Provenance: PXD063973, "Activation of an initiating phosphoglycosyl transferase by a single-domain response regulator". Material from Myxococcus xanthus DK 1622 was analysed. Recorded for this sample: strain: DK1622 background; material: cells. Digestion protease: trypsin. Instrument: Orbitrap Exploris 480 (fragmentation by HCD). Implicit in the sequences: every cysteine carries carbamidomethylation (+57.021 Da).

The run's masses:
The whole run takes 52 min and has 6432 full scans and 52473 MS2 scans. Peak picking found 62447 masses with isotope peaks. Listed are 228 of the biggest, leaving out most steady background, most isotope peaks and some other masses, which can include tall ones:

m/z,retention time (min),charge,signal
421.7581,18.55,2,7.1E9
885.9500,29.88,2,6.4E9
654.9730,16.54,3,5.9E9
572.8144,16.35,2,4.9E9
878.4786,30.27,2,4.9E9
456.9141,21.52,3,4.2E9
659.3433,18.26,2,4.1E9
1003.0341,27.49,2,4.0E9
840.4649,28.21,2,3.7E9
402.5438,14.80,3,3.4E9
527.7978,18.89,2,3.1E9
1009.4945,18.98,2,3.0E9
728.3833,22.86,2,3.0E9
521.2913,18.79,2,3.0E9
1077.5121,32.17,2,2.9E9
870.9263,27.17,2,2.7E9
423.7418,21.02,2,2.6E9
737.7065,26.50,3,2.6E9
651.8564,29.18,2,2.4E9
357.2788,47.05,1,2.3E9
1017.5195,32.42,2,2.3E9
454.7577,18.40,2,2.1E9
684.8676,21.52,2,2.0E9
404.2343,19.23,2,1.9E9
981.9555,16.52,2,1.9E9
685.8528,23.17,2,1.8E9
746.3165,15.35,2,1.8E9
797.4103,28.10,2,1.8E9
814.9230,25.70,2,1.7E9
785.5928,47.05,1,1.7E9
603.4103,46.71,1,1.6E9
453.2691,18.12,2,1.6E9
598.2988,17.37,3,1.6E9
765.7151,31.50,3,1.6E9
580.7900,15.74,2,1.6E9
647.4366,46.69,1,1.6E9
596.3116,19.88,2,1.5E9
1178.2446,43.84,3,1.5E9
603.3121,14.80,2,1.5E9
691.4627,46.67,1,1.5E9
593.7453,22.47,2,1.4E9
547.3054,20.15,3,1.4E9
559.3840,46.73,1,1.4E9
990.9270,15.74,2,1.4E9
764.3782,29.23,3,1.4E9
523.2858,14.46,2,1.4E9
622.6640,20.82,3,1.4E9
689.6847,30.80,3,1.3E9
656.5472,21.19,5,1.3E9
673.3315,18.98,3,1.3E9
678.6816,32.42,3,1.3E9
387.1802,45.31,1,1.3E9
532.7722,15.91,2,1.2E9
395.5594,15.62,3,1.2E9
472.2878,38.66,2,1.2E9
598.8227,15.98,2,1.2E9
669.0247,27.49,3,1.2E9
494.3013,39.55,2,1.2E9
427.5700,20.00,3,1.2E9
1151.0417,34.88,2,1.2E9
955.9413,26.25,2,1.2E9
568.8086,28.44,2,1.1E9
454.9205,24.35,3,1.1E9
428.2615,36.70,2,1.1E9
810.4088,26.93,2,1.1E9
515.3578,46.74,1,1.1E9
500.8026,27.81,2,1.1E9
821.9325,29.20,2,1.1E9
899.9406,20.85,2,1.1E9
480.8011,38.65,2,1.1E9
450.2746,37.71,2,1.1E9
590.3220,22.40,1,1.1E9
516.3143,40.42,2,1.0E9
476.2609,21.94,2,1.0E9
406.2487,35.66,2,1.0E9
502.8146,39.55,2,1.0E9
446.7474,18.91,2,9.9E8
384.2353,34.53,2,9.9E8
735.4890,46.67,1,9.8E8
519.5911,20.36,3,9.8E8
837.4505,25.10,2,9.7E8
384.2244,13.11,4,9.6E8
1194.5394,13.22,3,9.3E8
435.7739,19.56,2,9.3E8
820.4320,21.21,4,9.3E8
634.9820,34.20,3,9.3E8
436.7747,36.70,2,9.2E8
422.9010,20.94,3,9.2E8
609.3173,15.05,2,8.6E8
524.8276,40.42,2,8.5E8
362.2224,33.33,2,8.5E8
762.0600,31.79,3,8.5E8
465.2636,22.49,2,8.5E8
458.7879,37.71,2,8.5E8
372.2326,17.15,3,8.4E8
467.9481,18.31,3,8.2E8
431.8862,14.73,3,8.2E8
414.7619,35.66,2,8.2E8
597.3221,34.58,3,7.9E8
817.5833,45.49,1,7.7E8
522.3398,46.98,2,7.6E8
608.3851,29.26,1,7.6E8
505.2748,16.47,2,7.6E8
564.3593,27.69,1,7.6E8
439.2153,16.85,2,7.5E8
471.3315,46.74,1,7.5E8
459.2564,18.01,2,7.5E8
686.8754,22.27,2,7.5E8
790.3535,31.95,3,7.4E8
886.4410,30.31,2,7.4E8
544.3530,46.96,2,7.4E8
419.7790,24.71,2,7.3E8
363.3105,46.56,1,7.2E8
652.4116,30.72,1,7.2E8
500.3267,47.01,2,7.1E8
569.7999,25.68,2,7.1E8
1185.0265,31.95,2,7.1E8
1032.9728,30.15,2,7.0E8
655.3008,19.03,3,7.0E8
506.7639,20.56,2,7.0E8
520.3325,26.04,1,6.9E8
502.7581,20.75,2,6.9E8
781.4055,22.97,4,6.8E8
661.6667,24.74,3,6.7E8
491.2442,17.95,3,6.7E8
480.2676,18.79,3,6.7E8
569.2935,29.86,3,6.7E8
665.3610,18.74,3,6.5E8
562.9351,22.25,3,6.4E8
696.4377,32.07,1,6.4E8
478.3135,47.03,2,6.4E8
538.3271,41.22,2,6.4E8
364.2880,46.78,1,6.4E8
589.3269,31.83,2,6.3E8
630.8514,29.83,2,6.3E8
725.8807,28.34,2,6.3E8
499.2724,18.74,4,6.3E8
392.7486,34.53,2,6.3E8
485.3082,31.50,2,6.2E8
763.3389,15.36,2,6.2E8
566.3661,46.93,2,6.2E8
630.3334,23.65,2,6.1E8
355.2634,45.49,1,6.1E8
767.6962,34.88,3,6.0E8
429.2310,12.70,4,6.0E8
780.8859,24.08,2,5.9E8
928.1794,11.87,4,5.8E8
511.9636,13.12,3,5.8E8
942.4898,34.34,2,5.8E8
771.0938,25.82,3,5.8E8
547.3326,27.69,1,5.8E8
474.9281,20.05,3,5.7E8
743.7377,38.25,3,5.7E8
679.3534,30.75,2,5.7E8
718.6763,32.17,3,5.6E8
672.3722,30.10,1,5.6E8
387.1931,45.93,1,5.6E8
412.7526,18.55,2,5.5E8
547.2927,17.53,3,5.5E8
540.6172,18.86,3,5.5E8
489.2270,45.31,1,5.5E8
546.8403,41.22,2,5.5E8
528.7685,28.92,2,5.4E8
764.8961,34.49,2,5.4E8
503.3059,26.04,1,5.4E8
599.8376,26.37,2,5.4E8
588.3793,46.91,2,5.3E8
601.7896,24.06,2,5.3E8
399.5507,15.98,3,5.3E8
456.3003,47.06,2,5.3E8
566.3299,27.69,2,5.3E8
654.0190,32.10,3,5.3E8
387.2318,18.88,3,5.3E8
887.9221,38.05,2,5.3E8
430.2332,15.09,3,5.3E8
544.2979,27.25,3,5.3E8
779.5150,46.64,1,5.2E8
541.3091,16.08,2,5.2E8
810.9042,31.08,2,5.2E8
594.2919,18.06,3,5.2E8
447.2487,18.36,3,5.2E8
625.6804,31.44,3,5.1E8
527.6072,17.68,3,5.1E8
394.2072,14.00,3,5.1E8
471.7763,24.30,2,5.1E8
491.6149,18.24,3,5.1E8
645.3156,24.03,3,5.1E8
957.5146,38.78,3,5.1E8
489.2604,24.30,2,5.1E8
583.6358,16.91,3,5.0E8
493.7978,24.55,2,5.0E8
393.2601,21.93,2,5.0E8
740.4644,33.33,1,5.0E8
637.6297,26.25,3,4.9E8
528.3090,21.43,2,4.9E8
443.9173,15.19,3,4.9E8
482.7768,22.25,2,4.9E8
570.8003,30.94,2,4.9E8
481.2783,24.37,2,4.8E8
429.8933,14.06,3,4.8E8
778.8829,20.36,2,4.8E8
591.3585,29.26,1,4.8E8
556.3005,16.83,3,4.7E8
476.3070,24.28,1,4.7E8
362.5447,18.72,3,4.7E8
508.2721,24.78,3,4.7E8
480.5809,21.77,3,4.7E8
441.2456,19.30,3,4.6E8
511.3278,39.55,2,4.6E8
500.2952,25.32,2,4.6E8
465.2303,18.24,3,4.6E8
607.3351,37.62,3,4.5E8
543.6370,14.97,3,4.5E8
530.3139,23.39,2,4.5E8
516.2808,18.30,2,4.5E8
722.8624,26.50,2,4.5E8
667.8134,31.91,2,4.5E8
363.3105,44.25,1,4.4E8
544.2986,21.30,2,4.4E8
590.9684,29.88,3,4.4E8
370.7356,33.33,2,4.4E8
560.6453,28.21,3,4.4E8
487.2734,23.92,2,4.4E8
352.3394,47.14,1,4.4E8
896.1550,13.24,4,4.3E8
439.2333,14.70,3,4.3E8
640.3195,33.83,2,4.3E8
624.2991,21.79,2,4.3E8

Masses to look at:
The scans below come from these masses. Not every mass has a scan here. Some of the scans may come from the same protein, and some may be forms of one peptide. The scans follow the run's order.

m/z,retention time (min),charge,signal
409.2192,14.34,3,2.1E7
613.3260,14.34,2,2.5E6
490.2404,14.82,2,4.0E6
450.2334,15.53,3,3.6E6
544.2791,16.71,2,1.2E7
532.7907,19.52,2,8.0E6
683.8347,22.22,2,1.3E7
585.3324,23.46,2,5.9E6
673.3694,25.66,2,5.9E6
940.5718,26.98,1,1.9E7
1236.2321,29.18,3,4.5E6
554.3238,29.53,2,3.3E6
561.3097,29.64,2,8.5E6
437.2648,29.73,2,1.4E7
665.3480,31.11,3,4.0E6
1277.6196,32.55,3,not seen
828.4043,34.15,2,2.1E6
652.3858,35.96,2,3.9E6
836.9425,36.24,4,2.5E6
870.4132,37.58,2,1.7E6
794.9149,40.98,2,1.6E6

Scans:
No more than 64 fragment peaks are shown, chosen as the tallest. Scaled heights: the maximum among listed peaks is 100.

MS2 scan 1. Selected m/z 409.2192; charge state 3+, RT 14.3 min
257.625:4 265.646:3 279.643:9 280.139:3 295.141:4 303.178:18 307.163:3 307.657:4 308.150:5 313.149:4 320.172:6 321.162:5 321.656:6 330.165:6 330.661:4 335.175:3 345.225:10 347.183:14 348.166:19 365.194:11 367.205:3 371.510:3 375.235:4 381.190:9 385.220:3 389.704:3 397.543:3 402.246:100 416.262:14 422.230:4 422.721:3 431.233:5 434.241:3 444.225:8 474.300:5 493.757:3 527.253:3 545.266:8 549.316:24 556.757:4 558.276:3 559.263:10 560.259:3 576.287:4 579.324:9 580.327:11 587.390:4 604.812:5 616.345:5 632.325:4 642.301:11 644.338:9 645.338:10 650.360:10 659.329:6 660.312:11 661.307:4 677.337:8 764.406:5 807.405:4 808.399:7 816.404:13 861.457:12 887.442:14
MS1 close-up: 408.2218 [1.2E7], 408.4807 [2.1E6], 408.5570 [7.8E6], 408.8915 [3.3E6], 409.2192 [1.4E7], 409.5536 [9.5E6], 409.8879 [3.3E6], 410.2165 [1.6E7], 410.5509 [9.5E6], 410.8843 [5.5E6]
Leading candidate: QVHPNTFGVAR (firm, 99%)
Source protein: Acetyl-CoA carboxylase carboxyltransferase (accB, Q1DG59)
Peak labels:
257.625 4 ?
265.646 3 ?
279.643 9 b5-H2O^2
280.139 3 ?
295.141 4 int. PNT-H2O
303.178 18 ?
307.163 3 ?
307.657 4 ?
308.150 5 ?
313.149 4 int. PNT
320.172 6 ?
321.162 5 ?
321.656 6 ?
330.165 6 b6-H2O^2
330.661 4 b6-NH3^2
335.175 3 ?
345.225 10 y3
347.183 14 b3-H2O
348.166 19 b3-NH3
365.194 11 b3
367.205 3 ?
371.510 3 ?
375.235 4 ?
381.190 9 ?
385.220 3 y4-NH3
389.704 3 ?
397.543 3 ?
402.246 100 y4
416.262 14 ?
422.230 4 y8-H2O^2
422.721 3 y8-NH3^2
431.233 5 y8^2
434.241 3 ?
444.225 8 ?
474.300 5 ?
493.757 3 ?
527.253 3 ?
545.266 8 ?
549.316 24 y5
556.757 4 ?
558.276 3 b5-H2O
559.263 10 b5-NH3
560.259 3 ?
576.287 4 b5
579.324 9 ?
580.327 11 ?
587.390 4 ?
604.812 5 ?
616.345 5 ?
632.325 4 ?
642.301 11 ?
644.338 9 ?
645.338 10 ?
650.360 10 y6
659.329 6 b6-H2O
660.312 11 b6-NH3
661.307 4 ?
677.337 8 b6
764.406 5 y7
807.405 4 ?
808.399 7 ?
816.404 13 ?
861.457 12 y8
887.442 14 ?
Probably co-isolated: ERATSVYLAGR, 3+, precursor 408.22. Ions: 303.178 -> y3, 416.262 -> y4, 545.266 -> b5, 579.324 -> y5, 644.338 -> b6, 807.405 -> b7

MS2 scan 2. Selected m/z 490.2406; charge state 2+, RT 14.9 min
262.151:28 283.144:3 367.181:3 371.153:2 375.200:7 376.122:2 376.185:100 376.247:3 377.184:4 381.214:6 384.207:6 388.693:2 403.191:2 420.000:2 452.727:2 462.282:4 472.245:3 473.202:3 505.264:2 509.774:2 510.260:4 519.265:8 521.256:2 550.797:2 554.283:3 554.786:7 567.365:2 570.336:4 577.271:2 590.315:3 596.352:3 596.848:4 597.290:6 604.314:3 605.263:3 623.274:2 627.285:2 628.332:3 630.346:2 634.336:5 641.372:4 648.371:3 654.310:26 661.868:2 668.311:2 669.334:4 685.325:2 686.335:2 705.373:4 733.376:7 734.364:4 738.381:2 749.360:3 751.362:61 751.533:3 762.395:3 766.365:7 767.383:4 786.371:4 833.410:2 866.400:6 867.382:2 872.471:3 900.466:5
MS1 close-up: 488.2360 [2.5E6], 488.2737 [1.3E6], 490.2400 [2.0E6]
Leading candidate: IDPGSESFK (firm, 99%)
Source protein: Acetyl-CoA carboxylase carboxyltransferase (accB, Q1DG59)
Peak labels:
262.151 28 ?
283.144 3 ?
367.181 3 y7-H2O^2
371.153 2 ?
375.200 7 ?
376.122 2 ?
376.185 100 y7^2
376.247 3 ?
377.184 4 ?
381.214 6 y3
384.207 6 ?
388.693 2 ?
403.191 2 ?
420.000 2 ?
452.727 2 ?
462.282 4 ?
472.245 3 ?
473.202 3 ?
505.264 2 ?
509.774 2 ?
510.260 4 y4
519.265 8 ?
521.256 2 ?
550.797 2 ?
554.283 3 ?
554.786 7 ?
567.365 2 ?
570.336 4 ?
577.271 2 ?
590.315 3 ?
596.352 3 ?
596.848 4 ?
597.290 6 y5
604.314 3 ?
605.263 3 ?
623.274 2 ?
627.285 2 ?
628.332 3 ?
630.346 2 ?
634.336 5 ?
641.372 4 ?
648.371 3 ?
654.310 26 y6
661.868 2 ?
668.311 2 ?
669.334 4 ?
685.325 2 ?
686.335 2 ?
705.373 4 ?
733.376 7 ?
734.364 4 ?
738.381 2 ?
749.360 3 ?
751.362 61 y7
751.533 3 ?
762.395 3 ?
766.365 7 ?
767.383 4 ?
786.371 4 ?
833.410 2 ?
866.400 6 y8
867.382 2 ?
872.471 3 ?
900.466 5 ?

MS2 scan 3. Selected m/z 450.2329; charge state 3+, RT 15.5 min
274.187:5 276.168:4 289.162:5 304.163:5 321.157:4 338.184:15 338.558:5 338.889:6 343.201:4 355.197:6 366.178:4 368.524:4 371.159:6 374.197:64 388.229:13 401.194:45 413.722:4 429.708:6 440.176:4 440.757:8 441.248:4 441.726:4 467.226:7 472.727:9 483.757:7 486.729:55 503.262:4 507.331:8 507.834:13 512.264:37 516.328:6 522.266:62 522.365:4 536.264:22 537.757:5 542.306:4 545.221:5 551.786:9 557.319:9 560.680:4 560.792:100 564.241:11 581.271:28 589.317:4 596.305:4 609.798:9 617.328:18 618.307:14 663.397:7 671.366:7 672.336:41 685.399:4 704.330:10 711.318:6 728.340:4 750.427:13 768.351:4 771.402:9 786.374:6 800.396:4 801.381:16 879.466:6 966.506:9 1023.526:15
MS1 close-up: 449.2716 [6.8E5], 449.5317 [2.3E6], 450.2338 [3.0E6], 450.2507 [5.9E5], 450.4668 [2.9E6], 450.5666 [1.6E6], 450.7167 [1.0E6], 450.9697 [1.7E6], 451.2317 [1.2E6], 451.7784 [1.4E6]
Compared with scan 2, the neutral mass is about 369.21 Da heavier. Shifted by that mass, divided by the ion's charge: scan 2's y3 to 750.427 (y6 here), y4 to 879.466 (y7 here), y5 to 966.506 (y8 here), y6 to 1023.526 (y9 here), y7^2 to 560.792 (y10^2 here).
Leading candidate: IDPGSESFKVNR (firm, 99%)
Source protein: Acetyl-CoA carboxylase carboxyltransferase (accB, Q1DG59)
Peak labels:
274.187 5 ?
276.168 4 ?
289.162 5 y2
304.163 5 ?
321.157 4 ?
338.184 15 ?
338.558 5 ?
338.889 6 ?
343.201 4 ?
355.197 6 ?
366.178 4 ?
368.524 4 ?
371.159 6 int. PGSE
374.197 64 y10^3
388.229 13 y3
401.194 45 ?
413.722 4 ?
429.708 6 ?
440.176 4 ?
440.757 8 ?
441.248 4 ?
441.726 4 ?
467.226 7 ?
472.727 9 b9-NH3^2
483.757 7 y8^2
486.729 55 ?
503.262 4 y9-H2O^2
507.331 8 ?
507.834 13 ?
512.264 37 y9^2
516.328 6 y4
522.266 62 b10-NH3^2
522.365 4 ?
536.264 22 ?
537.757 5 ?
542.306 4 ?
545.221 5 ?
551.786 9 y10-H2O^2
557.319 9 ?
560.680 4 ?
560.792 100 y10^2
564.241 11 ?
581.271 28 ?
589.317 4 ?
596.305 4 ?
609.798 9 y11-NH3^2
617.328 18 ?
618.307 14 y11^2
663.397 7 y5
671.366 7 ?
672.336 41 ?
685.399 4 ?
704.330 10 ?
711.318 6 ?
728.340 4 ?
750.427 13 y6
768.351 4 ?
771.402 9 ?
786.374 6 ?
800.396 4 ?
801.381 16 ?
879.466 6 y7
966.506 9 y8
1023.526 15 y9

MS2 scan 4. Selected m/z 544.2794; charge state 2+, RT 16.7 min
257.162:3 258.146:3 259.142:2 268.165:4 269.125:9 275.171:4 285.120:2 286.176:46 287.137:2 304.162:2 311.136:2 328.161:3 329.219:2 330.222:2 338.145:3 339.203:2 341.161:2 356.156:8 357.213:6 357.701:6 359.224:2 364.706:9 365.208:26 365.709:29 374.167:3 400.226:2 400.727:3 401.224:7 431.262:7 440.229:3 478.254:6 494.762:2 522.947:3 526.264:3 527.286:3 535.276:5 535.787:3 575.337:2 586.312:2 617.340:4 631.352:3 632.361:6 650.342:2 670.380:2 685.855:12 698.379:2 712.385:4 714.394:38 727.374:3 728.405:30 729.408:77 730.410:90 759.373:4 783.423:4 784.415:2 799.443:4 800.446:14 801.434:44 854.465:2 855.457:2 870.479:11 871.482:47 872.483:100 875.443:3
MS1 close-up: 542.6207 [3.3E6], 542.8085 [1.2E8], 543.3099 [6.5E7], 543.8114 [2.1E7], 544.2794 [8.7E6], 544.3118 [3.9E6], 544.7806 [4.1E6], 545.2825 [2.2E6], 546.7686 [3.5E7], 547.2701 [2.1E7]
Leading candidate: GGTASPWGVQK (firm, 99%)
Source protein: Acetyl-CoA carboxylase carboxyltransferase (accB, Q1DG59)
Peak labels:
257.162 3 y2-H2O
258.146 3 y2-NH3
259.142 2 a4
268.165 4 ?
269.125 9 b4-H2O
275.171 4 y2
285.120 2 ?
286.176 46 ?
287.137 2 b4
304.162 2 ?
311.136 2 ?
328.161 3 ?
329.219 2 ?
330.222 2 ?
338.145 3 ?
339.203 2 ?
341.161 2 int. PWG
356.156 8 b5-H2O
357.213 6 y3-NH3
357.701 6 y6^2
359.224 2 ?
364.706 9 ?
365.208 26 ?
365.709 29 ?
374.167 3 b5
400.226 2 ?
400.727 3 ?
401.224 7 ?
431.262 7 y4
440.229 3 int. PWGV
478.254 6 y9-H2O^2
494.762 2 ?
522.947 3 ?
526.264 3 ?
527.286 3 ?
535.276 5 precursor-H2O^2
535.787 3 ?
575.337 2 ?
586.312 2 ?
617.340 4 y5
631.352 3 ?
632.361 6 ?
650.342 2 ?
670.380 2 ?
685.855 12 ?
698.379 2 ?
712.385 4 ?
714.394 38 y6
727.374 3 ?
728.405 30 ?
729.408 77 ?
730.410 90 ?
759.373 4 ?
783.423 4 y7-H2O
784.415 2 ?
799.443 4 ?
800.446 14 ?
801.434 44 y7
854.465 2 ?
855.457 2 ?
870.479 11 ?
871.482 47 ?
872.483 100 ?
875.443 3 ?
Probably co-isolated: TIAAPGSQLAR, 2+, precursor 542.81. Ions: 286.176 -> b3, 631.352 -> y6, 728.405 -> y7, 799.443 -> y8, 870.479 -> y9

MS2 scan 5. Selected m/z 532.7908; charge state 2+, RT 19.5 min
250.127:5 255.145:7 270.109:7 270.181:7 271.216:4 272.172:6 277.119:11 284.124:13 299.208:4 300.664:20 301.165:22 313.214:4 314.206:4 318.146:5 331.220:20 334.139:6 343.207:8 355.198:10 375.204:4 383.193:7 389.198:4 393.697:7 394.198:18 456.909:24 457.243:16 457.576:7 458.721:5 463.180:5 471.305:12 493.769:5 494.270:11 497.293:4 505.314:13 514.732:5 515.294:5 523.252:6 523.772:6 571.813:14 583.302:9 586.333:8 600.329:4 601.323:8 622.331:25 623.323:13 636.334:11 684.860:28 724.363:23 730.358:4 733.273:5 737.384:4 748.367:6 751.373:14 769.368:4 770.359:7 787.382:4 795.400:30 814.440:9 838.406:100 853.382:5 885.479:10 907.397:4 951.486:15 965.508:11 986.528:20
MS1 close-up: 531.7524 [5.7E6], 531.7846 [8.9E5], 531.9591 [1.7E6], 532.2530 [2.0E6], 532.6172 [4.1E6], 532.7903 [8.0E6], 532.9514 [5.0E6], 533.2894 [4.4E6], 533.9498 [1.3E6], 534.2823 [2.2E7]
Leading candidate: VGIATEVYGR (good, 90%)
Source protein: DNA-binding protein (MXAN_0633, Q1DEM2)
Peak labels:
250.127 5 ?
255.145 7 ?
270.109 7 ?
270.181 7 b3
271.216 4 ?
272.172 6 ?
277.119 11 ?
284.124 13 ?
299.208 4 ?
300.664 20 ?
301.165 22 ?
313.214 4 ?
314.206 4 ?
318.146 5 ?
331.220 20 ?
334.139 6 ?
343.207 8 ?
355.198 10 ?
375.204 4 ?
383.193 7 ?
389.198 4 y7-H2O^2
393.697 7 ?
394.198 18 ?
456.909 24 ?
457.243 16 ?
457.576 7 ?
458.721 5 ?
463.180 5 ?
471.305 12 ?
493.769 5 ?
494.270 11 y4
497.293 4 ?
505.314 13 ?
514.732 5 ?
515.294 5 ?
523.252 6 ?
523.772 6 ?
571.813 14 ?
583.302 9 ?
586.333 8 ?
600.329 4 ?
601.323 8 ?
622.331 25 ?
623.323 13 y5
636.334 11 ?
684.860 28 ?
724.363 23 y6
730.358 4 ?
733.273 5 ?
737.384 4 ?
748.367 6 ?
751.373 14 ?
769.368 4 ?
770.359 7 ?
787.382 4 ?
795.400 30 y7
814.440 9 ?
838.406 100 ?
853.382 5 ?
885.479 10 ?
907.397 4 ?
951.486 15 ?
965.508 11 y9
986.528 20 ?

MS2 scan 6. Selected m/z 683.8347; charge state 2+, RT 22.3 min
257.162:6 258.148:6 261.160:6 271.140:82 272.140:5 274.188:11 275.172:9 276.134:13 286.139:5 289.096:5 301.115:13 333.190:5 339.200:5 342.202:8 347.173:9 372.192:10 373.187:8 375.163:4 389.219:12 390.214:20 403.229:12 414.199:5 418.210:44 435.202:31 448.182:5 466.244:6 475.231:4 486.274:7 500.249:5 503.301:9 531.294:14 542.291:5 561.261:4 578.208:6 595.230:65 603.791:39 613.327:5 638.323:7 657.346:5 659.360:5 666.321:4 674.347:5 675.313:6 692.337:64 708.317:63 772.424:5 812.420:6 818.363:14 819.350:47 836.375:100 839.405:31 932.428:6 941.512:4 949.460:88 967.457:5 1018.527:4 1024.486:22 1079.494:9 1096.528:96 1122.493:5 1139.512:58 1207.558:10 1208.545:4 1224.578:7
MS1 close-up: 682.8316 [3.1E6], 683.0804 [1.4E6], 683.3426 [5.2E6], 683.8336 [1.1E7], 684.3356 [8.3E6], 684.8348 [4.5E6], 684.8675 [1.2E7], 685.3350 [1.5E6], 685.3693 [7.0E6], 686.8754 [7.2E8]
Leading candidate: AAQFIQLCCQK (firm, 99%)
Source protein: Acetyl-CoA carboxylase carboxyltransferase (accB, Q1DG59)
Peak labels:
257.162 6 y2-H2O
258.148 6 y2-NH3
261.160 6 int. FI
271.140 82 b3
272.140 5 ?
274.188 11 ?
275.172 9 y2
276.134 13 int. QF
286.139 5 ?
289.096 5 int. CQ
301.115 13 ?
333.190 5 ?
339.200 5 ?
342.202 8 ?
347.173 9 int. AQF
372.192 10 ?
373.187 8 ?
375.163 4 ?
389.219 12 int. QFI
390.214 20 a4
403.229 12 ?
414.199 5 ?
418.210 44 b4
435.202 31 y3
448.182 5 ?
466.244 6 ?
475.231 4 y7^2
486.274 7 ?
500.249 5 ?
503.301 9 a5
531.294 14 b5
542.291 5 ?
561.261 4 ?
578.208 6 y4-NH3
595.230 65 y4
603.791 39 ?
613.327 5 ?
638.323 7 ?
657.346 5 ?
659.360 5 ?
666.321 4 ?
674.347 5 ?
675.313 6 ?
692.337 64 ?
708.317 63 y5
772.424 5 ?
812.420 6 ?
818.363 14 ?
819.350 47 y6-NH3
836.375 100 y6
839.405 31 ?
932.428 6 y7-NH3
941.512 4 ?
949.460 88 y7
967.457 5 ?
1018.527 4 ?
1024.486 22 ?
1079.494 9 y8-NH3
1096.528 96 y8
1122.493 5 ?
1139.512 58 ?
1207.558 10 y9-NH3
1208.545 4 ?
1224.578 7 y9
Probably co-isolated: LIDGQFPEYQR, 2+, precursor 683.34. Ions: 342.202 -> b3, 466.244 -> y3, 674.347 -> b6, 692.337 -> y5, 839.405 -> y6, 967.457 -> y7, 1024.486 -> y8, 1139.512 -> y9

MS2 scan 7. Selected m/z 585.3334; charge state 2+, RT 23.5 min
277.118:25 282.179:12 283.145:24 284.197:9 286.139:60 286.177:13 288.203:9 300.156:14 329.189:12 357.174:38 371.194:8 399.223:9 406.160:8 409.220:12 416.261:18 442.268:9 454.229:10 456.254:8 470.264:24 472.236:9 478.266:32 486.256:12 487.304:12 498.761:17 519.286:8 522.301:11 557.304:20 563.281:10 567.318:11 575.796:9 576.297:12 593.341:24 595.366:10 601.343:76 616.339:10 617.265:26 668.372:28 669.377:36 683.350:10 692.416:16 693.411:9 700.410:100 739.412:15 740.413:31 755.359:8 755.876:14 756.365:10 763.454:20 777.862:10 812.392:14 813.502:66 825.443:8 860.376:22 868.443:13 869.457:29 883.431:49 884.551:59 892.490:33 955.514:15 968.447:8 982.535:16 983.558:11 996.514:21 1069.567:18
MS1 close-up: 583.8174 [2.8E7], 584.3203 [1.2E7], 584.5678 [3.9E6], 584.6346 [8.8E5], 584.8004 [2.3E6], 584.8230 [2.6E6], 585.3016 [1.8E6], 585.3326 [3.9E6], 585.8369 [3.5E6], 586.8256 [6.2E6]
Leading candidate: ADVALVNAGALR (firm, 99%)
Source protein: 5`-nucleotidase (MXAN_5361, Q1D1G2)
Peak labels:
277.118 25 ?
282.179 12 ?
283.145 24 ?
284.197 9 int. VAL
286.139 60 b3
286.177 13 ?
288.203 9 y2
300.156 14 ?
329.189 12 ?
357.174 38 b4
371.194 8 ?
399.223 9 int. DVAL
406.160 8 ?
409.220 12 ?
416.261 18 y4
442.268 9 a5
454.229 10 ?
456.254 8 ?
470.264 24 b5
472.236 9 ?
478.266 32 ?
486.256 12 ?
487.304 12 y5
498.761 17 ?
519.286 8 ?
522.301 11 ?
557.304 20 ?
563.281 10 ?
567.318 11 ?
575.796 9 ?
576.297 12 ?
593.341 24 ?
595.366 10 ?
601.343 76 y6
616.339 10 ?
617.265 26 ?
668.372 28 ?
669.377 36 ?
683.350 10 ?
692.416 16 ?
693.411 9 ?
700.410 100 y7
739.412 15 ?
740.413 31 ?
755.359 8 ?
755.876 14 ?
756.365 10 ?
763.454 20 ?
777.862 10 ?
812.392 14 ?
813.502 66 y8
825.443 8 ?
860.376 22 ?
868.443 13 ?
869.457 29 ?
883.431 49 ?
884.551 59 ?
892.490 33 ?
955.514 15 ?
968.447 8 ?
982.535 16 ?
983.558 11 ?
996.514 21 ?
1069.567 18 ?

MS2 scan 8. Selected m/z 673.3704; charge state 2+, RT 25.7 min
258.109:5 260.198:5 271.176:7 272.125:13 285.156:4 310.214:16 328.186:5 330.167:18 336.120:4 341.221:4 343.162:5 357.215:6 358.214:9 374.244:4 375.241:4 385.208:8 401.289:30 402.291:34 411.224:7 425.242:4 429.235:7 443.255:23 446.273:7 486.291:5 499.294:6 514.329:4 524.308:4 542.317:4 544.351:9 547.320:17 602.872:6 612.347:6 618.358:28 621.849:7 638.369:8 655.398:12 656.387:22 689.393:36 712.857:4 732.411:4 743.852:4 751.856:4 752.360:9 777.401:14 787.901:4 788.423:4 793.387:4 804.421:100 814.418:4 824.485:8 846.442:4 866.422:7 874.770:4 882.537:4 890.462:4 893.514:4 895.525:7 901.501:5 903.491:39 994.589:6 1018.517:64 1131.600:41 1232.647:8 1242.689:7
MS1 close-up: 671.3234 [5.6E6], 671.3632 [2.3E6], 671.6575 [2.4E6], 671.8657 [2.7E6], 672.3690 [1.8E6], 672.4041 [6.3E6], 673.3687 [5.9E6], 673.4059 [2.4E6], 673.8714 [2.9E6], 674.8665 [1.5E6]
Leading candidate: LTLDVDAATATVR (firm, 99%)
Source protein: 5`-nucleotidase (MXAN_5361, Q1D1G2)
Peak labels:
258.109 5 int. DAA
260.198 5 ?
271.176 7 ?
272.125 13 ?
285.156 4 ?
310.214 16 b3-H2O
328.186 5 int. LDV
330.167 18 int. TLD
336.120 4 ?
341.221 4 ?
343.162 5 ?
357.215 6 ?
358.214 9 ?
374.244 4 ?
375.241 4 ?
385.208 8 ?
401.289 30 ?
402.291 34 ?
411.224 7 ?
425.242 4 b4-H2O
429.235 7 int. TLDV
443.255 23 b4
446.273 7 y4
486.291 5 ?
499.294 6 ?
514.329 4 ?
524.308 4 b5-H2O
542.317 4 b5
544.351 9 ?
547.320 17 y5
602.872 6 ?
612.347 6 ?
618.358 28 y6
621.849 7 ?
638.369 8 ?
655.398 12 ?
656.387 22 ?
689.393 36 y7
712.857 4 ?
732.411 4 ?
743.852 4 ?
751.856 4 ?
752.360 9 ?
777.401 14 ?
787.901 4 ?
788.423 4 ?
793.387 4 ?
804.421 100 y8
814.418 4 ?
824.485 8 ?
846.442 4 ?
866.422 7 ?
874.770 4 ?
882.537 4 ?
890.462 4 ?
893.514 4 ?
895.525 7 ?
901.501 5 ?
903.491 39 y9
994.589 6 ?
1018.517 64 y10
1131.600 41 y11
1232.647 8 y12
1242.689 7 ?

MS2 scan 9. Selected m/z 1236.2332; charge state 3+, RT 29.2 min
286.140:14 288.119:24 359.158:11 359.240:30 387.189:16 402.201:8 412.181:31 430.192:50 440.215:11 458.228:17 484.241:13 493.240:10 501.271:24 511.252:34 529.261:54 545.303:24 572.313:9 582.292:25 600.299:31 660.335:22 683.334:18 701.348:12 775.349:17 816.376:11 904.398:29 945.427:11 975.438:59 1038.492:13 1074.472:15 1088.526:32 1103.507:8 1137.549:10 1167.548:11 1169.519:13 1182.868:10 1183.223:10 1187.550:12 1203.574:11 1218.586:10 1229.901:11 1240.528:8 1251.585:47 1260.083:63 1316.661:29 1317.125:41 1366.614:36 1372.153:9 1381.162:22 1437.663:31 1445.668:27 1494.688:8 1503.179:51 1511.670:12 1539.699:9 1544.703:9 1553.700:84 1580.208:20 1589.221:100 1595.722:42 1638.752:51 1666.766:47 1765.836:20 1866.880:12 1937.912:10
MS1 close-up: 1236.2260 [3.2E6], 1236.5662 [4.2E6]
Leading candidate: AATGEVATDEELGGAQMHATVAGTADYLAEDDADAIR isolated at M+1 (firm, 99%)
Source protein: Acetyl-CoA carboxylase carboxyltransferase (accB, Q1DG59)
Peak labels:
286.140 14 int. GEV
288.119 24 int. TGE
359.158 11 int. ATGE
359.240 30 y3
387.189 16 int. TGEV
402.201 8 a5
412.181 31 b5-H2O
430.192 50 b5
440.215 11 ?
458.228 17 ?
484.241 13 ?
493.240 10 ?
501.271 24 a6
511.252 34 b6-H2O
529.261 54 b6
545.303 24 y5
572.313 9 ?
582.292 25 b7-H2O
600.299 31 b7
660.335 22 y6
683.334 18 b8-H2O
701.348 12 b8
775.349 17 y7
816.376 11 b9
904.398 29 y8
945.427 11 b10
975.438 59 y9
1038.492 13 ?
1074.472 15 b11
1088.526 32 y10
1103.507 8 y21^2
1137.549 10 ?
1167.548 11 y22^2
1169.519 13 b12-H2O
1182.868 10 ?
1183.223 10 ?
1187.550 12 b12
1203.574 11 ?
1218.586 10 ?
1229.901 11 precursor-H2O^3
1240.528 8 ?
1251.585 47 y11
1260.083 63 y25^2
1316.661 29 ?
1317.125 41 ?
1366.614 36 y12
1372.153 9 y27-H2O^2
1381.162 22 y27^2
1437.663 31 y13
1445.668 27 y28^2
1494.688 8 y29-NH3^2
1503.179 51 y29^2
1511.670 12 ?
1539.699 9 ?
1544.703 9 y30-H2O^2
1553.700 84 y30^2
1580.208 20 y31-H2O^2
1589.221 100 y31^2
1595.722 42 y15
1638.752 51 y32^2
1666.766 47 y16
1765.836 20 y17
1866.880 12 y18
1937.912 10 y19

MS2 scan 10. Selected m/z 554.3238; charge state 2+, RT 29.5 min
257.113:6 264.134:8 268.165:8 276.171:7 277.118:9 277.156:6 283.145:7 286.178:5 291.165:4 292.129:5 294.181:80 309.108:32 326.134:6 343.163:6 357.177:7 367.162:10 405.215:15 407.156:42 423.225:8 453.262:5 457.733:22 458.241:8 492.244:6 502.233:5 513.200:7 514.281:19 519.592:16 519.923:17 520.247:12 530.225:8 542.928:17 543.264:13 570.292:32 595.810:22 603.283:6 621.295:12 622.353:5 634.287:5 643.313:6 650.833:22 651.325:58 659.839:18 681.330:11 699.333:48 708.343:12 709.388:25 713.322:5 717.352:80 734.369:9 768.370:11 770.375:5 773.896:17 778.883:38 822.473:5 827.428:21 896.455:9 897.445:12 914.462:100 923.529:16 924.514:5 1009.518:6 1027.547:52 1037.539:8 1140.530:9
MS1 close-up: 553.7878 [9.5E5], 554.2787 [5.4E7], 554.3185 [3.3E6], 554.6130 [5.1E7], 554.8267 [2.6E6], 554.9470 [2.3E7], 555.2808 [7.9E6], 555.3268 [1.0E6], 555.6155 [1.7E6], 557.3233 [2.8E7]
Leading candidate: LATLSFLASGK (good, 90%)
Source protein: 5`-nucleotidase (MXAN_5361, Q1D1G2)
Peak labels:
257.113 6 ?
264.134 8 ?
268.165 8 b3-H2O
276.171 7 ?
277.118 9 ?
277.156 6 ?
283.145 7 ?
286.178 5 b3
291.165 4 y3
292.129 5 ?
294.181 80 ?
309.108 32 ?
326.134 6 ?
343.163 6 ?
357.177 7 ?
367.162 10 ?
405.215 15 ?
407.156 42 ?
423.225 8 ?
453.262 5 y9-H2O^2
457.733 22 ?
458.241 8 ?
492.244 6 ?
502.233 5 ?
513.200 7 ?
514.281 19 ?
519.592 16 ?
519.923 17 ?
520.247 12 ?
530.225 8 ?
542.928 17 ?
543.264 13 ?
570.292 32 ?
595.810 22 ?
603.283 6 ?
621.295 12 ?
622.353 5 y6
634.287 5 ?
643.313 6 ?
650.833 22 ?
651.325 58 ?
659.839 18 ?
681.330 11 ?
699.333 48 ?
708.343 12 ?
709.388 25 y7
713.322 5 ?
717.352 80 ?
734.369 9 ?
768.370 11 ?
770.375 5 ?
773.896 17 ?
778.883 38 ?
822.473 5 y8
827.428 21 ?
896.455 9 ?
897.445 12 ?
914.462 100 ?
923.529 16 y9
924.514 5 ?
1009.518 6 ?
1027.547 52 ?
1037.539 8 ?
1140.530 9 ?
Probably co-isolated: NLDQYISKEFEFK, 3+, precursor 554.28. Ions: 294.181 -> y2, 343.163 -> b3, 423.225 -> y3, 570.292 -> y4, 634.287 -> b5, 699.333 -> y5, 827.428 -> y6, 914.462 -> y7, 1027.547 -> y8

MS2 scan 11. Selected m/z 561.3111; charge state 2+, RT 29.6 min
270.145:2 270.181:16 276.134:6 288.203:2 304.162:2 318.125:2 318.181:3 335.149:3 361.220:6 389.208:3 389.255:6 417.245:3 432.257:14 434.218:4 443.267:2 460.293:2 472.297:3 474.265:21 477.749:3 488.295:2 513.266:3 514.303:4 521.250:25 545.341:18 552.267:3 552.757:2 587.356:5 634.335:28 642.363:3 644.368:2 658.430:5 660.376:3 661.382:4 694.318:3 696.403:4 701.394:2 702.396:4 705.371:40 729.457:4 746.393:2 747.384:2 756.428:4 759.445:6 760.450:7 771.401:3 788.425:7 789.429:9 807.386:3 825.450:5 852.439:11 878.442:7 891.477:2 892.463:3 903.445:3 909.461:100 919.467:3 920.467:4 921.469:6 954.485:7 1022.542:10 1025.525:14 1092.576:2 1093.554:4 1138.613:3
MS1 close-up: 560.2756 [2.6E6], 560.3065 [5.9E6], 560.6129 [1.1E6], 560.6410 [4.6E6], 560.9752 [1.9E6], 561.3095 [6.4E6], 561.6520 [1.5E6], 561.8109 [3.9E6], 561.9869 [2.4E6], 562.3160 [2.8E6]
Leading candidate: VLGFALSVCR (firm, 99%)
Source protein: Acetyl-CoA carboxylase carboxyltransferase (accB, Q1DG59)
Peak labels:
270.145 2 ?
270.181 16 b3
276.134 6 int. GFA
288.203 2 ?
304.162 2 ?
318.125 2 y2-NH3
318.181 3 int. LGF
335.149 3 y2
361.220 6 ?
389.208 3 ?
389.255 6 a4
417.245 3 b4
432.257 14 ?
434.218 4 y3
443.267 2 ?
460.293 2 ?
472.297 3 ?
474.265 21 ?
477.749 3 ?
488.295 2 ?
513.266 3 ?
514.303 4 ?
521.250 25 y4
545.341 18 ?
552.267 3 ?
552.757 2 ?
587.356 5 ?
634.335 28 y5
642.363 3 ?
644.368 2 ?
658.430 5 ?
660.376 3 ?
661.382 4 ?
694.318 3 ?
696.403 4 ?
701.394 2 ?
702.396 4 ?
705.371 40 y6
729.457 4 ?
746.393 2 ?
747.384 2 ?
756.428 4 ?
759.445 6 ?
760.450 7 ?
771.401 3 ?
788.425 7 ?
789.429 9 ?
807.386 3 ?
825.450 5 ?
852.439 11 y7
878.442 7 ?
891.477 2 ?
892.463 3 ?
903.445 3 ?
909.461 100 y8
919.467 3 ?
920.467 4 ?
921.469 6 ?
954.485 7 ?
1022.542 10 y9
1025.525 14 ?
1092.576 2 ?
1093.554 4 ?
1138.613 3 ?
Probably co-isolated: TLRPLDEEAILASVR, 3+, precursor 561.65. Ions: 361.220 -> y3, 432.257 -> y4, 545.341 -> y5, 696.403 -> b6, 729.457 -> y7, 825.450 -> b7, 954.485 -> b8, 1025.525 -> b9, 1138.613 -> b10

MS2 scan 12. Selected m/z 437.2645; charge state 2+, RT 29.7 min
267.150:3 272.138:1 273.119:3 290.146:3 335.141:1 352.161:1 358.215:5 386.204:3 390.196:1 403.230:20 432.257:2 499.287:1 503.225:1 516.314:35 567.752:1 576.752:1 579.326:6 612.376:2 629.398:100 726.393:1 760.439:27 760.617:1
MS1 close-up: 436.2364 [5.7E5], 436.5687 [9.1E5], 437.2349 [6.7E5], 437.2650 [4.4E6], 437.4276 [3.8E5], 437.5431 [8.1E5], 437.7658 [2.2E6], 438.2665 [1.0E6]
Leading candidate: LMLLLDR (firm, 99%)
Source protein: Acetyl-CoA carboxylase carboxyltransferase (accB, Q1DG59)
Peak labels:
267.150 3 ?
272.138 1 y2-H2O
273.119 3 y2-NH3
290.146 3 y2
335.141 1 ?
352.161 1 ?
358.215 5 b3
386.204 3 y3-NH3
390.196 1 ?
403.230 20 y3
432.257 2 ?
499.287 1 y4-NH3
503.225 1 ?
516.314 35 y4
567.752 1 ?
576.752 1 ?
579.326 6 ?
612.376 2 y5-NH3
629.398 100 y5
726.393 1 ?
760.439 27 y6
760.617 1 ?

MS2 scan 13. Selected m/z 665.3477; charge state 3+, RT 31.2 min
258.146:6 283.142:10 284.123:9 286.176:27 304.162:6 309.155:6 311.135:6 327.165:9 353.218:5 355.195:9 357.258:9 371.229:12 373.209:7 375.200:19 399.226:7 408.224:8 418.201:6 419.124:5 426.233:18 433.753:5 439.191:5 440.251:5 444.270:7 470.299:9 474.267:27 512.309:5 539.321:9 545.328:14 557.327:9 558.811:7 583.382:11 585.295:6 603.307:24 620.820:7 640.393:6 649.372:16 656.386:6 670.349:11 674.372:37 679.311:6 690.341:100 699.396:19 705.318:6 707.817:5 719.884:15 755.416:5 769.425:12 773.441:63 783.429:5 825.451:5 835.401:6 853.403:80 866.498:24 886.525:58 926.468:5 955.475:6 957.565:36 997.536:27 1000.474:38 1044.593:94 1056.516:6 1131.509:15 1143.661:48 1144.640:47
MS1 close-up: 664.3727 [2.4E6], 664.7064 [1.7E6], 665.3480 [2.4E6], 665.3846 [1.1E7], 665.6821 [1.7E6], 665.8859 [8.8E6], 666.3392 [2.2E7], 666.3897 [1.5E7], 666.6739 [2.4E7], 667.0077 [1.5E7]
Leading candidate: EAGAQVVVALTHLTADQDR (good, 90%)
Source protein: 5`-nucleotidase (MXAN_5361, Q1D1G2)
Peak labels:
258.146 6 ?
283.142 10 ?
284.123 9 ?
286.176 27 ?
304.162 6 ?
309.155 6 ?
311.135 6 b4-H2O
327.165 9 ?
353.218 5 ?
355.195 9 ?
357.258 9 ?
371.229 12 ?
373.209 7 ?
375.200 19 ?
399.226 7 ?
408.224 8 ?
418.201 6 y3
419.124 5 ?
426.233 18 ?
433.753 5 ?
439.191 5 b5-H2O
440.251 5 ?
444.270 7 ?
470.299 9 ?
474.267 27 ?
512.309 5 ?
539.321 9 ?
545.328 14 ?
557.327 9 ?
558.811 7 ?
583.382 11 ?
585.295 6 y10^2
603.307 24 ?
620.820 7 y11^2
640.393 6 ?
649.372 16 ?
656.386 6 ?
670.349 11 y12^2
674.372 37 ?
679.311 6 ?
690.341 100 ?
699.396 19 ?
705.318 6 y6
707.817 5 ?
719.884 15 y13^2
755.416 5 ?
769.425 12 y14^2
773.441 63 ?
783.429 5 ?
825.451 5 b9
835.401 6 ?
853.403 80 ?
866.498 24 ?
886.525 58 ?
926.468 5 ?
955.475 6 y8
957.565 36 ?
997.536 27 ?
1000.474 38 ?
1044.593 94 ?
1056.516 6 y9
1131.509 15 ?
1143.661 48 ?
1144.640 47 ?
Probably co-isolated: VKEILGPEMFYSEVAER, 3+, precursor 666.34. Ions: 304.162 -> y2, 375.200 -> y3, 470.299 -> b4, 474.267 -> y4, 583.382 -> b5, 603.307 -> y5, 690.341 -> y6, 853.403 -> y7, 866.498 -> b8, 997.536 -> b9, 1000.474 -> y8

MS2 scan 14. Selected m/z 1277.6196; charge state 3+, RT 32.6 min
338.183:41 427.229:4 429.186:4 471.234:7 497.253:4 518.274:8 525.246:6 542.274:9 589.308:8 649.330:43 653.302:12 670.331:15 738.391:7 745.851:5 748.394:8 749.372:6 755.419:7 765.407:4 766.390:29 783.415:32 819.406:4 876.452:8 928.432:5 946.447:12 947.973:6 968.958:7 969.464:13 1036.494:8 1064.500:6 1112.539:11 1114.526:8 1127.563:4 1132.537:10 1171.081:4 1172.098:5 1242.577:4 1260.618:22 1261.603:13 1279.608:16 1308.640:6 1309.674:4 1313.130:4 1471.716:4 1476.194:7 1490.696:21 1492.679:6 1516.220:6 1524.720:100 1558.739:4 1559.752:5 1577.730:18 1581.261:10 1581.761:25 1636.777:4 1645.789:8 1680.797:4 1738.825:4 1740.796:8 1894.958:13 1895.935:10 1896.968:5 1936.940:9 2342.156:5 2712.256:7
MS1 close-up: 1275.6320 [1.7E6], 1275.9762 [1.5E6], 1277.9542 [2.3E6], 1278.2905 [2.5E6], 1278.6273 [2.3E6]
Leading candidate: LGWNAQLPPTERPAYAEPVYSPDELCGAVPVDYR (good, 90%)
Source protein: Acetyl-CoA carboxylase carboxyltransferase (accB, Q1DG59)
Peak labels:
338.183 41 y2
427.229 4 int. NAQL
429.186 4 int. GWNA
471.234 7 b4
497.253 4 ?
518.274 8 ?
525.246 6 b5-NH3
542.274 9 b5
589.308 8 ?
649.330 43 y5
653.302 12 b6-NH3
670.331 15 b6
738.391 7 ?
745.851 5 y13^2
748.394 8 y6
749.372 6 ?
755.419 7 a7
765.407 4 b7-H2O
766.390 29 ?
783.415 32 b7
819.406 4 ?
876.452 8 y8
928.432 5 ?
946.447 12 ?
947.973 6 b17^2
968.958 7 y17^2
969.464 13 y17^2 13C
1036.494 8 y9
1064.500 6 ?
1112.539 11 ?
1114.526 8 ?
1127.563 4 b20^2
1132.537 10 y10-NH3
1171.081 4 b21^2
1172.098 5 ?
1242.577 4 ?
1260.618 22 y11-H2O
1261.603 13 y11-NH3
1279.608 16 ?
1308.640 6 ?
1309.674 4 ?
1313.130 4 ?
1471.716 4 ?
1476.194 7 y26^2
1490.696 21 y13
1492.679 6 ?
1516.220 6 y27-NH3^2
1524.720 100 y27^2
1558.739 4 ?
1559.752 5 ?
1577.730 18 y14
1581.261 10 y28^2
1581.761 25 y28^2 13C
1636.777 4 y29-NH3^2
1645.789 8 ?
1680.797 4 y30^2
1738.825 4 b32-NH3^2
1740.796 8 y15
1894.958 13 b17
1895.935 10 ?
1896.968 5 ?
1936.940 9 ?
2342.156 5 ?
2712.256 7 ?

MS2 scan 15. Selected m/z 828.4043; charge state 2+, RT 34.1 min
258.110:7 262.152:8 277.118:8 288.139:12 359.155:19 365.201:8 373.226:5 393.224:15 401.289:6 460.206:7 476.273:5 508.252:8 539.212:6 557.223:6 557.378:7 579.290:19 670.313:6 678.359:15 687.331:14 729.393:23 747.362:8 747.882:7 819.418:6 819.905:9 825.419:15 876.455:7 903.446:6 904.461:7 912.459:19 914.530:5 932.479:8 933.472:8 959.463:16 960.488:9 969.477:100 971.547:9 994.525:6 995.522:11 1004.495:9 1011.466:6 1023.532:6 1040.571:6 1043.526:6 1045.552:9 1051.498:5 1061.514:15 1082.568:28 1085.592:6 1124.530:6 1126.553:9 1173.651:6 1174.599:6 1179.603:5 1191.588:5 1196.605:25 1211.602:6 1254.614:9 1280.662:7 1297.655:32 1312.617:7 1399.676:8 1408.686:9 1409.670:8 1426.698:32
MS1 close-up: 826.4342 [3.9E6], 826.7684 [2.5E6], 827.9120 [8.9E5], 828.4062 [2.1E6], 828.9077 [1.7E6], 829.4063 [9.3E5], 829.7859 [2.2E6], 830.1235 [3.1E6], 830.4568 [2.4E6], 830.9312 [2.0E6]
Leading candidate: TQETNLGSFVADAFR (firm, 99%)
Source protein: 5`-nucleotidase (MXAN_5361, Q1D1G2)
Peak labels:
258.110 7 int. QE
262.152 8 ?
277.118 8 ?
288.139 12 ?
359.155 19 b3
365.201 8 ?
373.226 5 ?
393.224 15 y3
401.289 6 ?
460.206 7 b4
476.273 5 ?
508.252 8 y4
539.212 6 ?
557.223 6 b5-NH3
557.378 7 ?
579.290 19 y5
670.313 6 b6-NH3
678.359 15 y6
687.331 14 b6
729.393 23 ?
747.362 8 ?
747.882 7 ?
819.418 6 ?
819.905 9 ?
825.419 15 y7
876.455 7 ?
903.446 6 ?
904.461 7 ?
912.459 19 y8
914.530 5 ?
932.479 8 ?
933.472 8 ?
959.463 16 ?
960.488 9 ?
969.477 100 y9
971.547 9 ?
994.525 6 ?
995.522 11 ?
1004.495 9 ?
1011.466 6 ?
1023.532 6 ?
1040.571 6 ?
1043.526 6 ?
1045.552 9 ?
1051.498 5 ?
1061.514 15 ?
1082.568 28 y10
1085.592 6 ?
1124.530 6 ?
1126.553 9 ?
1173.651 6 ?
1174.599 6 ?
1179.603 5 ?
1191.588 5 ?
1196.605 25 y11
1211.602 6 ?
1254.614 9 ?
1280.662 7 ?
1297.655 32 y12
1312.617 7 ?
1399.676 8 ?
1408.686 9 y13-H2O
1409.670 8 y13-NH3
1426.698 32 y13

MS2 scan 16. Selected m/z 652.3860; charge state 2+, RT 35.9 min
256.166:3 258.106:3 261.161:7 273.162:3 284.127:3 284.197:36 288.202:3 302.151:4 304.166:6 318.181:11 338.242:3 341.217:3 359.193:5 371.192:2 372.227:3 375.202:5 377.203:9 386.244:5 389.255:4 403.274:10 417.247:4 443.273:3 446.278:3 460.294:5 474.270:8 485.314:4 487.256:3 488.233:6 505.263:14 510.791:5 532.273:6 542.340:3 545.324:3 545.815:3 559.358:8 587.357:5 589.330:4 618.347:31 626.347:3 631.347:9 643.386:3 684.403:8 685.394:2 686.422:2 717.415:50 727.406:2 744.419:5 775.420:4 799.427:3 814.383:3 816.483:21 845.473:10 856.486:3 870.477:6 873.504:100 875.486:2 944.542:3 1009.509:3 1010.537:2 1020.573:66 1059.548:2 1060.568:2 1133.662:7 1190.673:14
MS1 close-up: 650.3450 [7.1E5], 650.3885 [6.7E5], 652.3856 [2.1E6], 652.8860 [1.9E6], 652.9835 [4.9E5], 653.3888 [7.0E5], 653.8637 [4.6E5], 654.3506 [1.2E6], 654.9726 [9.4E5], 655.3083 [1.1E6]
Leading candidate: LGLFGVVLQETK (firm, 99%)
Source protein: 5`-nucleotidase (MXAN_5361, Q1D1G2)
Peak labels:
256.166 3 int. GVV
258.106 3 int. QE
261.161 7 int. LF
273.162 3 ?
284.127 3 ?
284.197 36 b3
288.202 3 ?
302.151 4 ?
304.166 6 int. FGV
318.181 11 int. GLF
338.242 3 ?
341.217 3 int. VLQ
359.193 5 y3-H2O
371.192 2 int. LQE
372.227 3 ?
375.202 5 int. GLFG
377.203 9 y3
386.244 5 ?
389.255 4 ?
403.274 10 ?
417.247 4 ?
443.273 3 ?
446.278 3 ?
460.294 5 ?
474.270 8 ?
485.314 4 ?
487.256 3 y4-H2O
488.233 6 y4-NH3
505.263 14 y4
510.791 5 y9^2
532.273 6 ?
542.340 3 ?
545.324 3 ?
545.815 3 ?
559.358 8 a6
587.357 5 b6
589.330 4 ?
618.347 31 y5
626.347 3 ?
631.347 9 ?
643.386 3 precursor-H2O^2
684.403 8 ?
685.394 2 ?
686.422 2 b7
717.415 50 y6
727.406 2 ?
744.419 5 ?
775.420 4 ?
799.427 3 ?
814.383 3 ?
816.483 21 y7
845.473 10 ?
856.486 3 y8-NH3
870.477 6 ?
873.504 100 y8
875.486 2 ?
944.542 3 ?
1009.509 3 ?
1010.537 2 ?
1020.573 66 y9
1059.548 2 ?
1060.568 2 ?
1133.662 7 y10
1190.673 14 y11
Probably co-isolated: ILVAVDDPADVTLVDELR, 3+, precursor 651.69. Ions: 288.202 -> y2, 417.247 -> y3, 532.273 -> y4, 845.473 -> y7, 944.542 -> y8

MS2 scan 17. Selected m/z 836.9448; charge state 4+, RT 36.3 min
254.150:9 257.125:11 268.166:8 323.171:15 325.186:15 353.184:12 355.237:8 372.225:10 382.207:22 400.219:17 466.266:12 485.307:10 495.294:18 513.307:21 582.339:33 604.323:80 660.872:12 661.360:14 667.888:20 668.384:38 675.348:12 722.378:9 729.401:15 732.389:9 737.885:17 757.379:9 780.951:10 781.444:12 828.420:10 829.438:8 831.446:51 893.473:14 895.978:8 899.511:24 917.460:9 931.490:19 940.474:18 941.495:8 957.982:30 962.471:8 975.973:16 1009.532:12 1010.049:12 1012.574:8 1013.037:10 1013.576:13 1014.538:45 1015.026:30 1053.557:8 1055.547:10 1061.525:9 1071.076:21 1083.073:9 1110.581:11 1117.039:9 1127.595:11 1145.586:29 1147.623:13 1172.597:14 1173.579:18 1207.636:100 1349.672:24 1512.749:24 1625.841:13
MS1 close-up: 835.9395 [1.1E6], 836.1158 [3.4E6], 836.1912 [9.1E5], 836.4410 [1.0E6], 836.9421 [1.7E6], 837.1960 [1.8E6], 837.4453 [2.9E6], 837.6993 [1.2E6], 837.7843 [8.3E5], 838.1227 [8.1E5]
Leading candidate: LSAAGIPQVTVVHGSSTAGGAYLPGLSDYVVMVK (good, 90%)
Source protein: Acetyl-CoA carboxylase carboxyltransferase (accB, Q1DG59)
Peak labels:
254.150 9 b3-H2O
257.125 11 int. AGGA
268.166 8 int. GIP
323.171 15 ?
325.186 15 b4-H2O
353.184 12 ?
355.237 8 ?
372.225 10 a5
382.207 22 b5-H2O
400.219 17 b5
466.266 12 ?
485.307 10 a6
495.294 18 b6-H2O
513.307 21 b6
582.339 33 ?
604.323 80 y11^2
660.872 12 y12^2
661.360 14 ?
667.888 20 ?
668.384 38 ?
675.348 12 ?
722.378 9 ?
729.401 15 ?
732.389 9 ?
737.885 17 ?
757.379 9 ?
780.951 10 ?
781.444 12 ?
828.420 10 ?
829.438 8 ?
831.446 51 ?
893.473 14 ?
895.978 8 b20^2
899.511 24 ?
917.460 9 ?
931.490 19 b21^2
940.474 18 y8
941.495 8 ?
957.982 30 ?
962.471 8 ?
975.973 16 ?
1009.532 12 ?
1010.049 12 ?
1012.574 8 ?
1013.037 10 b22^2
1013.576 13 ?
1014.538 45 ?
1015.026 30 ?
1053.557 8 y9
1055.547 10 ?
1061.525 9 ?
1071.076 21 ?
1083.073 9 ?
1110.581 11 y10
1117.039 9 ?
1127.595 11 ?
1145.586 29 y23-H2O^2
1147.623 13 ?
1172.597 14 ?
1173.579 18 ?
1207.636 100 y11
1349.672 24 ?
1512.749 24 ?
1625.841 13 ?

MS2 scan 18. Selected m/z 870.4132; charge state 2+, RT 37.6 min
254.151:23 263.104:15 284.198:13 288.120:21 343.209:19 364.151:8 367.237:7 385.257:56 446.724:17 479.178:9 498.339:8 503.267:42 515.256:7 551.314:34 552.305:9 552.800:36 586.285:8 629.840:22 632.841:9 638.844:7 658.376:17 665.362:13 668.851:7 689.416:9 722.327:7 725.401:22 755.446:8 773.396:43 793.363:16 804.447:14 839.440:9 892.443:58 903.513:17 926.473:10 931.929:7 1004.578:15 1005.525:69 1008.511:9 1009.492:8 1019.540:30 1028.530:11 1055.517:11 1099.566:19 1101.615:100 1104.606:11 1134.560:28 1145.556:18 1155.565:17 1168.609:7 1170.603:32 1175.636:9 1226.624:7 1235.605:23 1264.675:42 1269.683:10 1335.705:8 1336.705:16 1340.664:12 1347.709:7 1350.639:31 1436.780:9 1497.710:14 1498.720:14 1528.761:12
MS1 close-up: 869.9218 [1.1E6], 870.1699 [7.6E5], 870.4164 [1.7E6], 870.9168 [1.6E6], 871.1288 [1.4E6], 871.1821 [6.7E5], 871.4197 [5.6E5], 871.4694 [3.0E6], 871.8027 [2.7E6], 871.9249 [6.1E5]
Leading candidate: ELFDTDFVDCIPLR (good, 90%)
Source protein: ATPase, histidine kinase-, DNA gyrase B-, and HSP90-like domain protein (MXAN_1393, Q1DCH3)
Peak labels:
254.151 23 ?
263.104 15 ?
284.198 13 ?
288.120 21 ?
343.209 19 ?
364.151 8 int. FDT
367.237 7 ?
385.257 56 y3
446.724 17 ?
479.178 9 int. FDTD
498.339 8 y4
503.267 42 ?
515.256 7 ?
551.314 34 ?
552.305 9 ?
552.800 36 ?
586.285 8 ?
629.840 22 ?
632.841 9 ?
638.844 7 ?
658.376 17 y5
665.362 13 ?
668.851 7 ?
689.416 9 ?
722.327 7 ?
725.401 22 ?
755.446 8 ?
773.396 43 y6
793.363 16 ?
804.447 14 ?
839.440 9 ?
892.443 58 ?
903.513 17 ?
926.473 10 ?
931.929 7 ?
1004.578 15 ?
1005.525 69 ?
1008.511 9 ?
1009.492 8 ?
1019.540 30 y8
1028.530 11 ?
1055.517 11 ?
1099.566 19 ?
1101.615 100 ?
1104.606 11 ?
1134.560 28 y9
1145.556 18 ?
1155.565 17 ?
1168.609 7 ?
1170.603 32 ?
1175.636 9 ?
1226.624 7 ?
1235.605 23 y10
1264.675 42 ?
1269.683 10 ?
1335.705 8 ?
1336.705 16 ?
1340.664 12 ?
1347.709 7 ?
1350.639 31 y11
1436.780 9 ?
1497.710 14 y12
1498.720 14 y12 13C
1528.761 12 ?
Probably co-isolated: KYDTDVAVIVATAYPTVDTAVASLK, 3+, precursor 871.13. Ions: 689.416 -> y7, 804.447 -> y8, 892.443 -> b8, 903.513 -> y9, 1005.525 -> b9, 1101.615 -> y11, 1175.636 -> b11, 1264.675 -> y12, 1347.709 -> b13

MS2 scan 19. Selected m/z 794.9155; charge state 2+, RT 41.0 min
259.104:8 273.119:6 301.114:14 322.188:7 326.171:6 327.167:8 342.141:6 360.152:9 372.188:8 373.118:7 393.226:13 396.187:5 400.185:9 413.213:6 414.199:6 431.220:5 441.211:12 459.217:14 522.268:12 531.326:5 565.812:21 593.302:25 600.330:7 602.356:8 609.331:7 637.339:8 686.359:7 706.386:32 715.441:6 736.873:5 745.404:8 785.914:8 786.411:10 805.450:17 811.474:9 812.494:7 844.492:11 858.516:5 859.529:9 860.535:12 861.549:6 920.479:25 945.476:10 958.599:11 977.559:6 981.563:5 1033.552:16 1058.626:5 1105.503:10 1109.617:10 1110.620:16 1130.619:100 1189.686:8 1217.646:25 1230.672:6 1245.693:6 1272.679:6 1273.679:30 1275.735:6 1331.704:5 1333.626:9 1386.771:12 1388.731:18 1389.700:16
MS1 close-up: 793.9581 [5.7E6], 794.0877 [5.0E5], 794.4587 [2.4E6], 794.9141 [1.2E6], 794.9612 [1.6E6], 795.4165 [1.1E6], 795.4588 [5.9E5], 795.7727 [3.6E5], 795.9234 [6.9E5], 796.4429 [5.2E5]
Leading candidate: VTGNSPLDVLAEAFR (good, 90%)
Source protein: 5`-nucleotidase (MXAN_5361, Q1D1G2)
Peak labels:
259.104 8 int. GNS
273.119 6 int. TGN
301.114 14 ?
322.188 7 y2
326.171 6 int. PLD
327.167 8 ?
342.141 6 ?
360.152 9 int. TGNS
372.188 8 b4
373.118 7 ?
393.226 13 y3
396.187 5 ?
400.185 9 ?
413.213 6 ?
414.199 6 ?
431.220 5 ?
441.211 12 b5-H2O
459.217 14 b5
522.268 12 y4
531.326 5 ?
565.812 21 y10^2
593.302 25 y5
600.330 7 y11-H2O^2
602.356 8 ?
609.331 7 y11^2
637.339 8 ?
686.359 7 y13-NH3^2
706.386 32 y6
715.441 6 ?
736.873 5 y14-NH3^2
745.404 8 ?
785.914 8 precursor-H2O^2
786.411 10 precursor-NH3^2
805.450 17 y7
811.474 9 ?
812.494 7 ?
844.492 11 ?
858.516 5 ?
859.529 9 ?
860.535 12 ?
861.549 6 ?
920.479 25 y8
945.476 10 ?
958.599 11 ?
977.559 6 ?
981.563 5 ?
1033.552 16 y9
1058.626 5 ?
1105.503 10 ?
1109.617 10 ?
1110.620 16 ?
1130.619 100 y10
1189.686 8 ?
1217.646 25 y11
1230.672 6 ?
1245.693 6 ?
1272.679 6 ?
1273.679 30 ?
1275.735 6 ?
1331.704 5 y12
1333.626 9 ?
1386.771 12 ?
1388.731 18 y13
1389.700 16 ?

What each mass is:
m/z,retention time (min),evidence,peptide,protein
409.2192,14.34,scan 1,QVHPNTFGVAR,accB
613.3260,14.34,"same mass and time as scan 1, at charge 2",QVHPNTFGVAR,accB
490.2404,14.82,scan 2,IDPGSESFK,accB
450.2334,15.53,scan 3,IDPGSESFKVNR,accB
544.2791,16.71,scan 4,GGTASPWGVQK,accB
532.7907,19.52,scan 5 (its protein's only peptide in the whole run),VGIATEVYGR,DNA-binding protein (Q1DEM2) (rests on one peptide)
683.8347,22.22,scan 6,AAQFIQLCCQK,accB
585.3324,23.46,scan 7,ADVALVNAGALR,5`-nucleotidase (Q1D1G2)
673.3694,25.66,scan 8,LTLDVDAATATVR,5`-nucleotidase (Q1D1G2)
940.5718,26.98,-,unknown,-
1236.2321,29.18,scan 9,AATGEVATDEELGGAQMHATVAGTADYLAEDDADAIR isolated at M+1,accB
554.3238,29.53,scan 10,LATLSFLASGK,5`-nucleotidase (Q1D1G2)
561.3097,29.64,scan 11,VLGFALSVCR,accB
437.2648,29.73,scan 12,LMLLLDR,accB
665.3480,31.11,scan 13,EAGAQVVVALTHLTADQDR,5`-nucleotidase (Q1D1G2)
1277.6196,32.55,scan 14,LGWNAQLPPTERPAYAEPVYSPDELCGAVPVDYR,accB
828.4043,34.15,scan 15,TQETNLGSFVADAFR,5`-nucleotidase (Q1D1G2)
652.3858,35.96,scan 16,LGLFGVVLQETK,5`-nucleotidase (Q1D1G2)
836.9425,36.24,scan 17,LSAAGIPQVTVVHGSSTAGGAYLPGLSDYVVMVK,accB
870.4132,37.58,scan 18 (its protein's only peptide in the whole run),ELFDTDFVDCIPLR,"ATPase, histidine kinase-, DNA gyrase B-, and HSP90-like domain protein (Q1DCH3) (rests on one peptide)"
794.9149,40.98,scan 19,VTGNSPLDVLAEAFR,5`-nucleotidase (Q1D1G2)

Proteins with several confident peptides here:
- Scans 1, 2, 3, 4, 6, 9, 11, 12, 14 and 17: 10 peptides of Acetyl-CoA carboxylase carboxyltransferase (accB, Q1DG59). These scans cover residues 8-19, 59-65, 116-126, 172-205, 220-256, 265-298, 356-366, 512-521 and 527-537 of its 538 residues.
- Scans 7, 8, 10, 13, 15, 16 and 19: 7 peptides of 5`-nucleotidase (MXAN_5361, Q1D1G2). These scans cover residues 176-187, 214-232, 274-286, 339-353, 358-369, 462-472 and 488-502 of its 536 residues.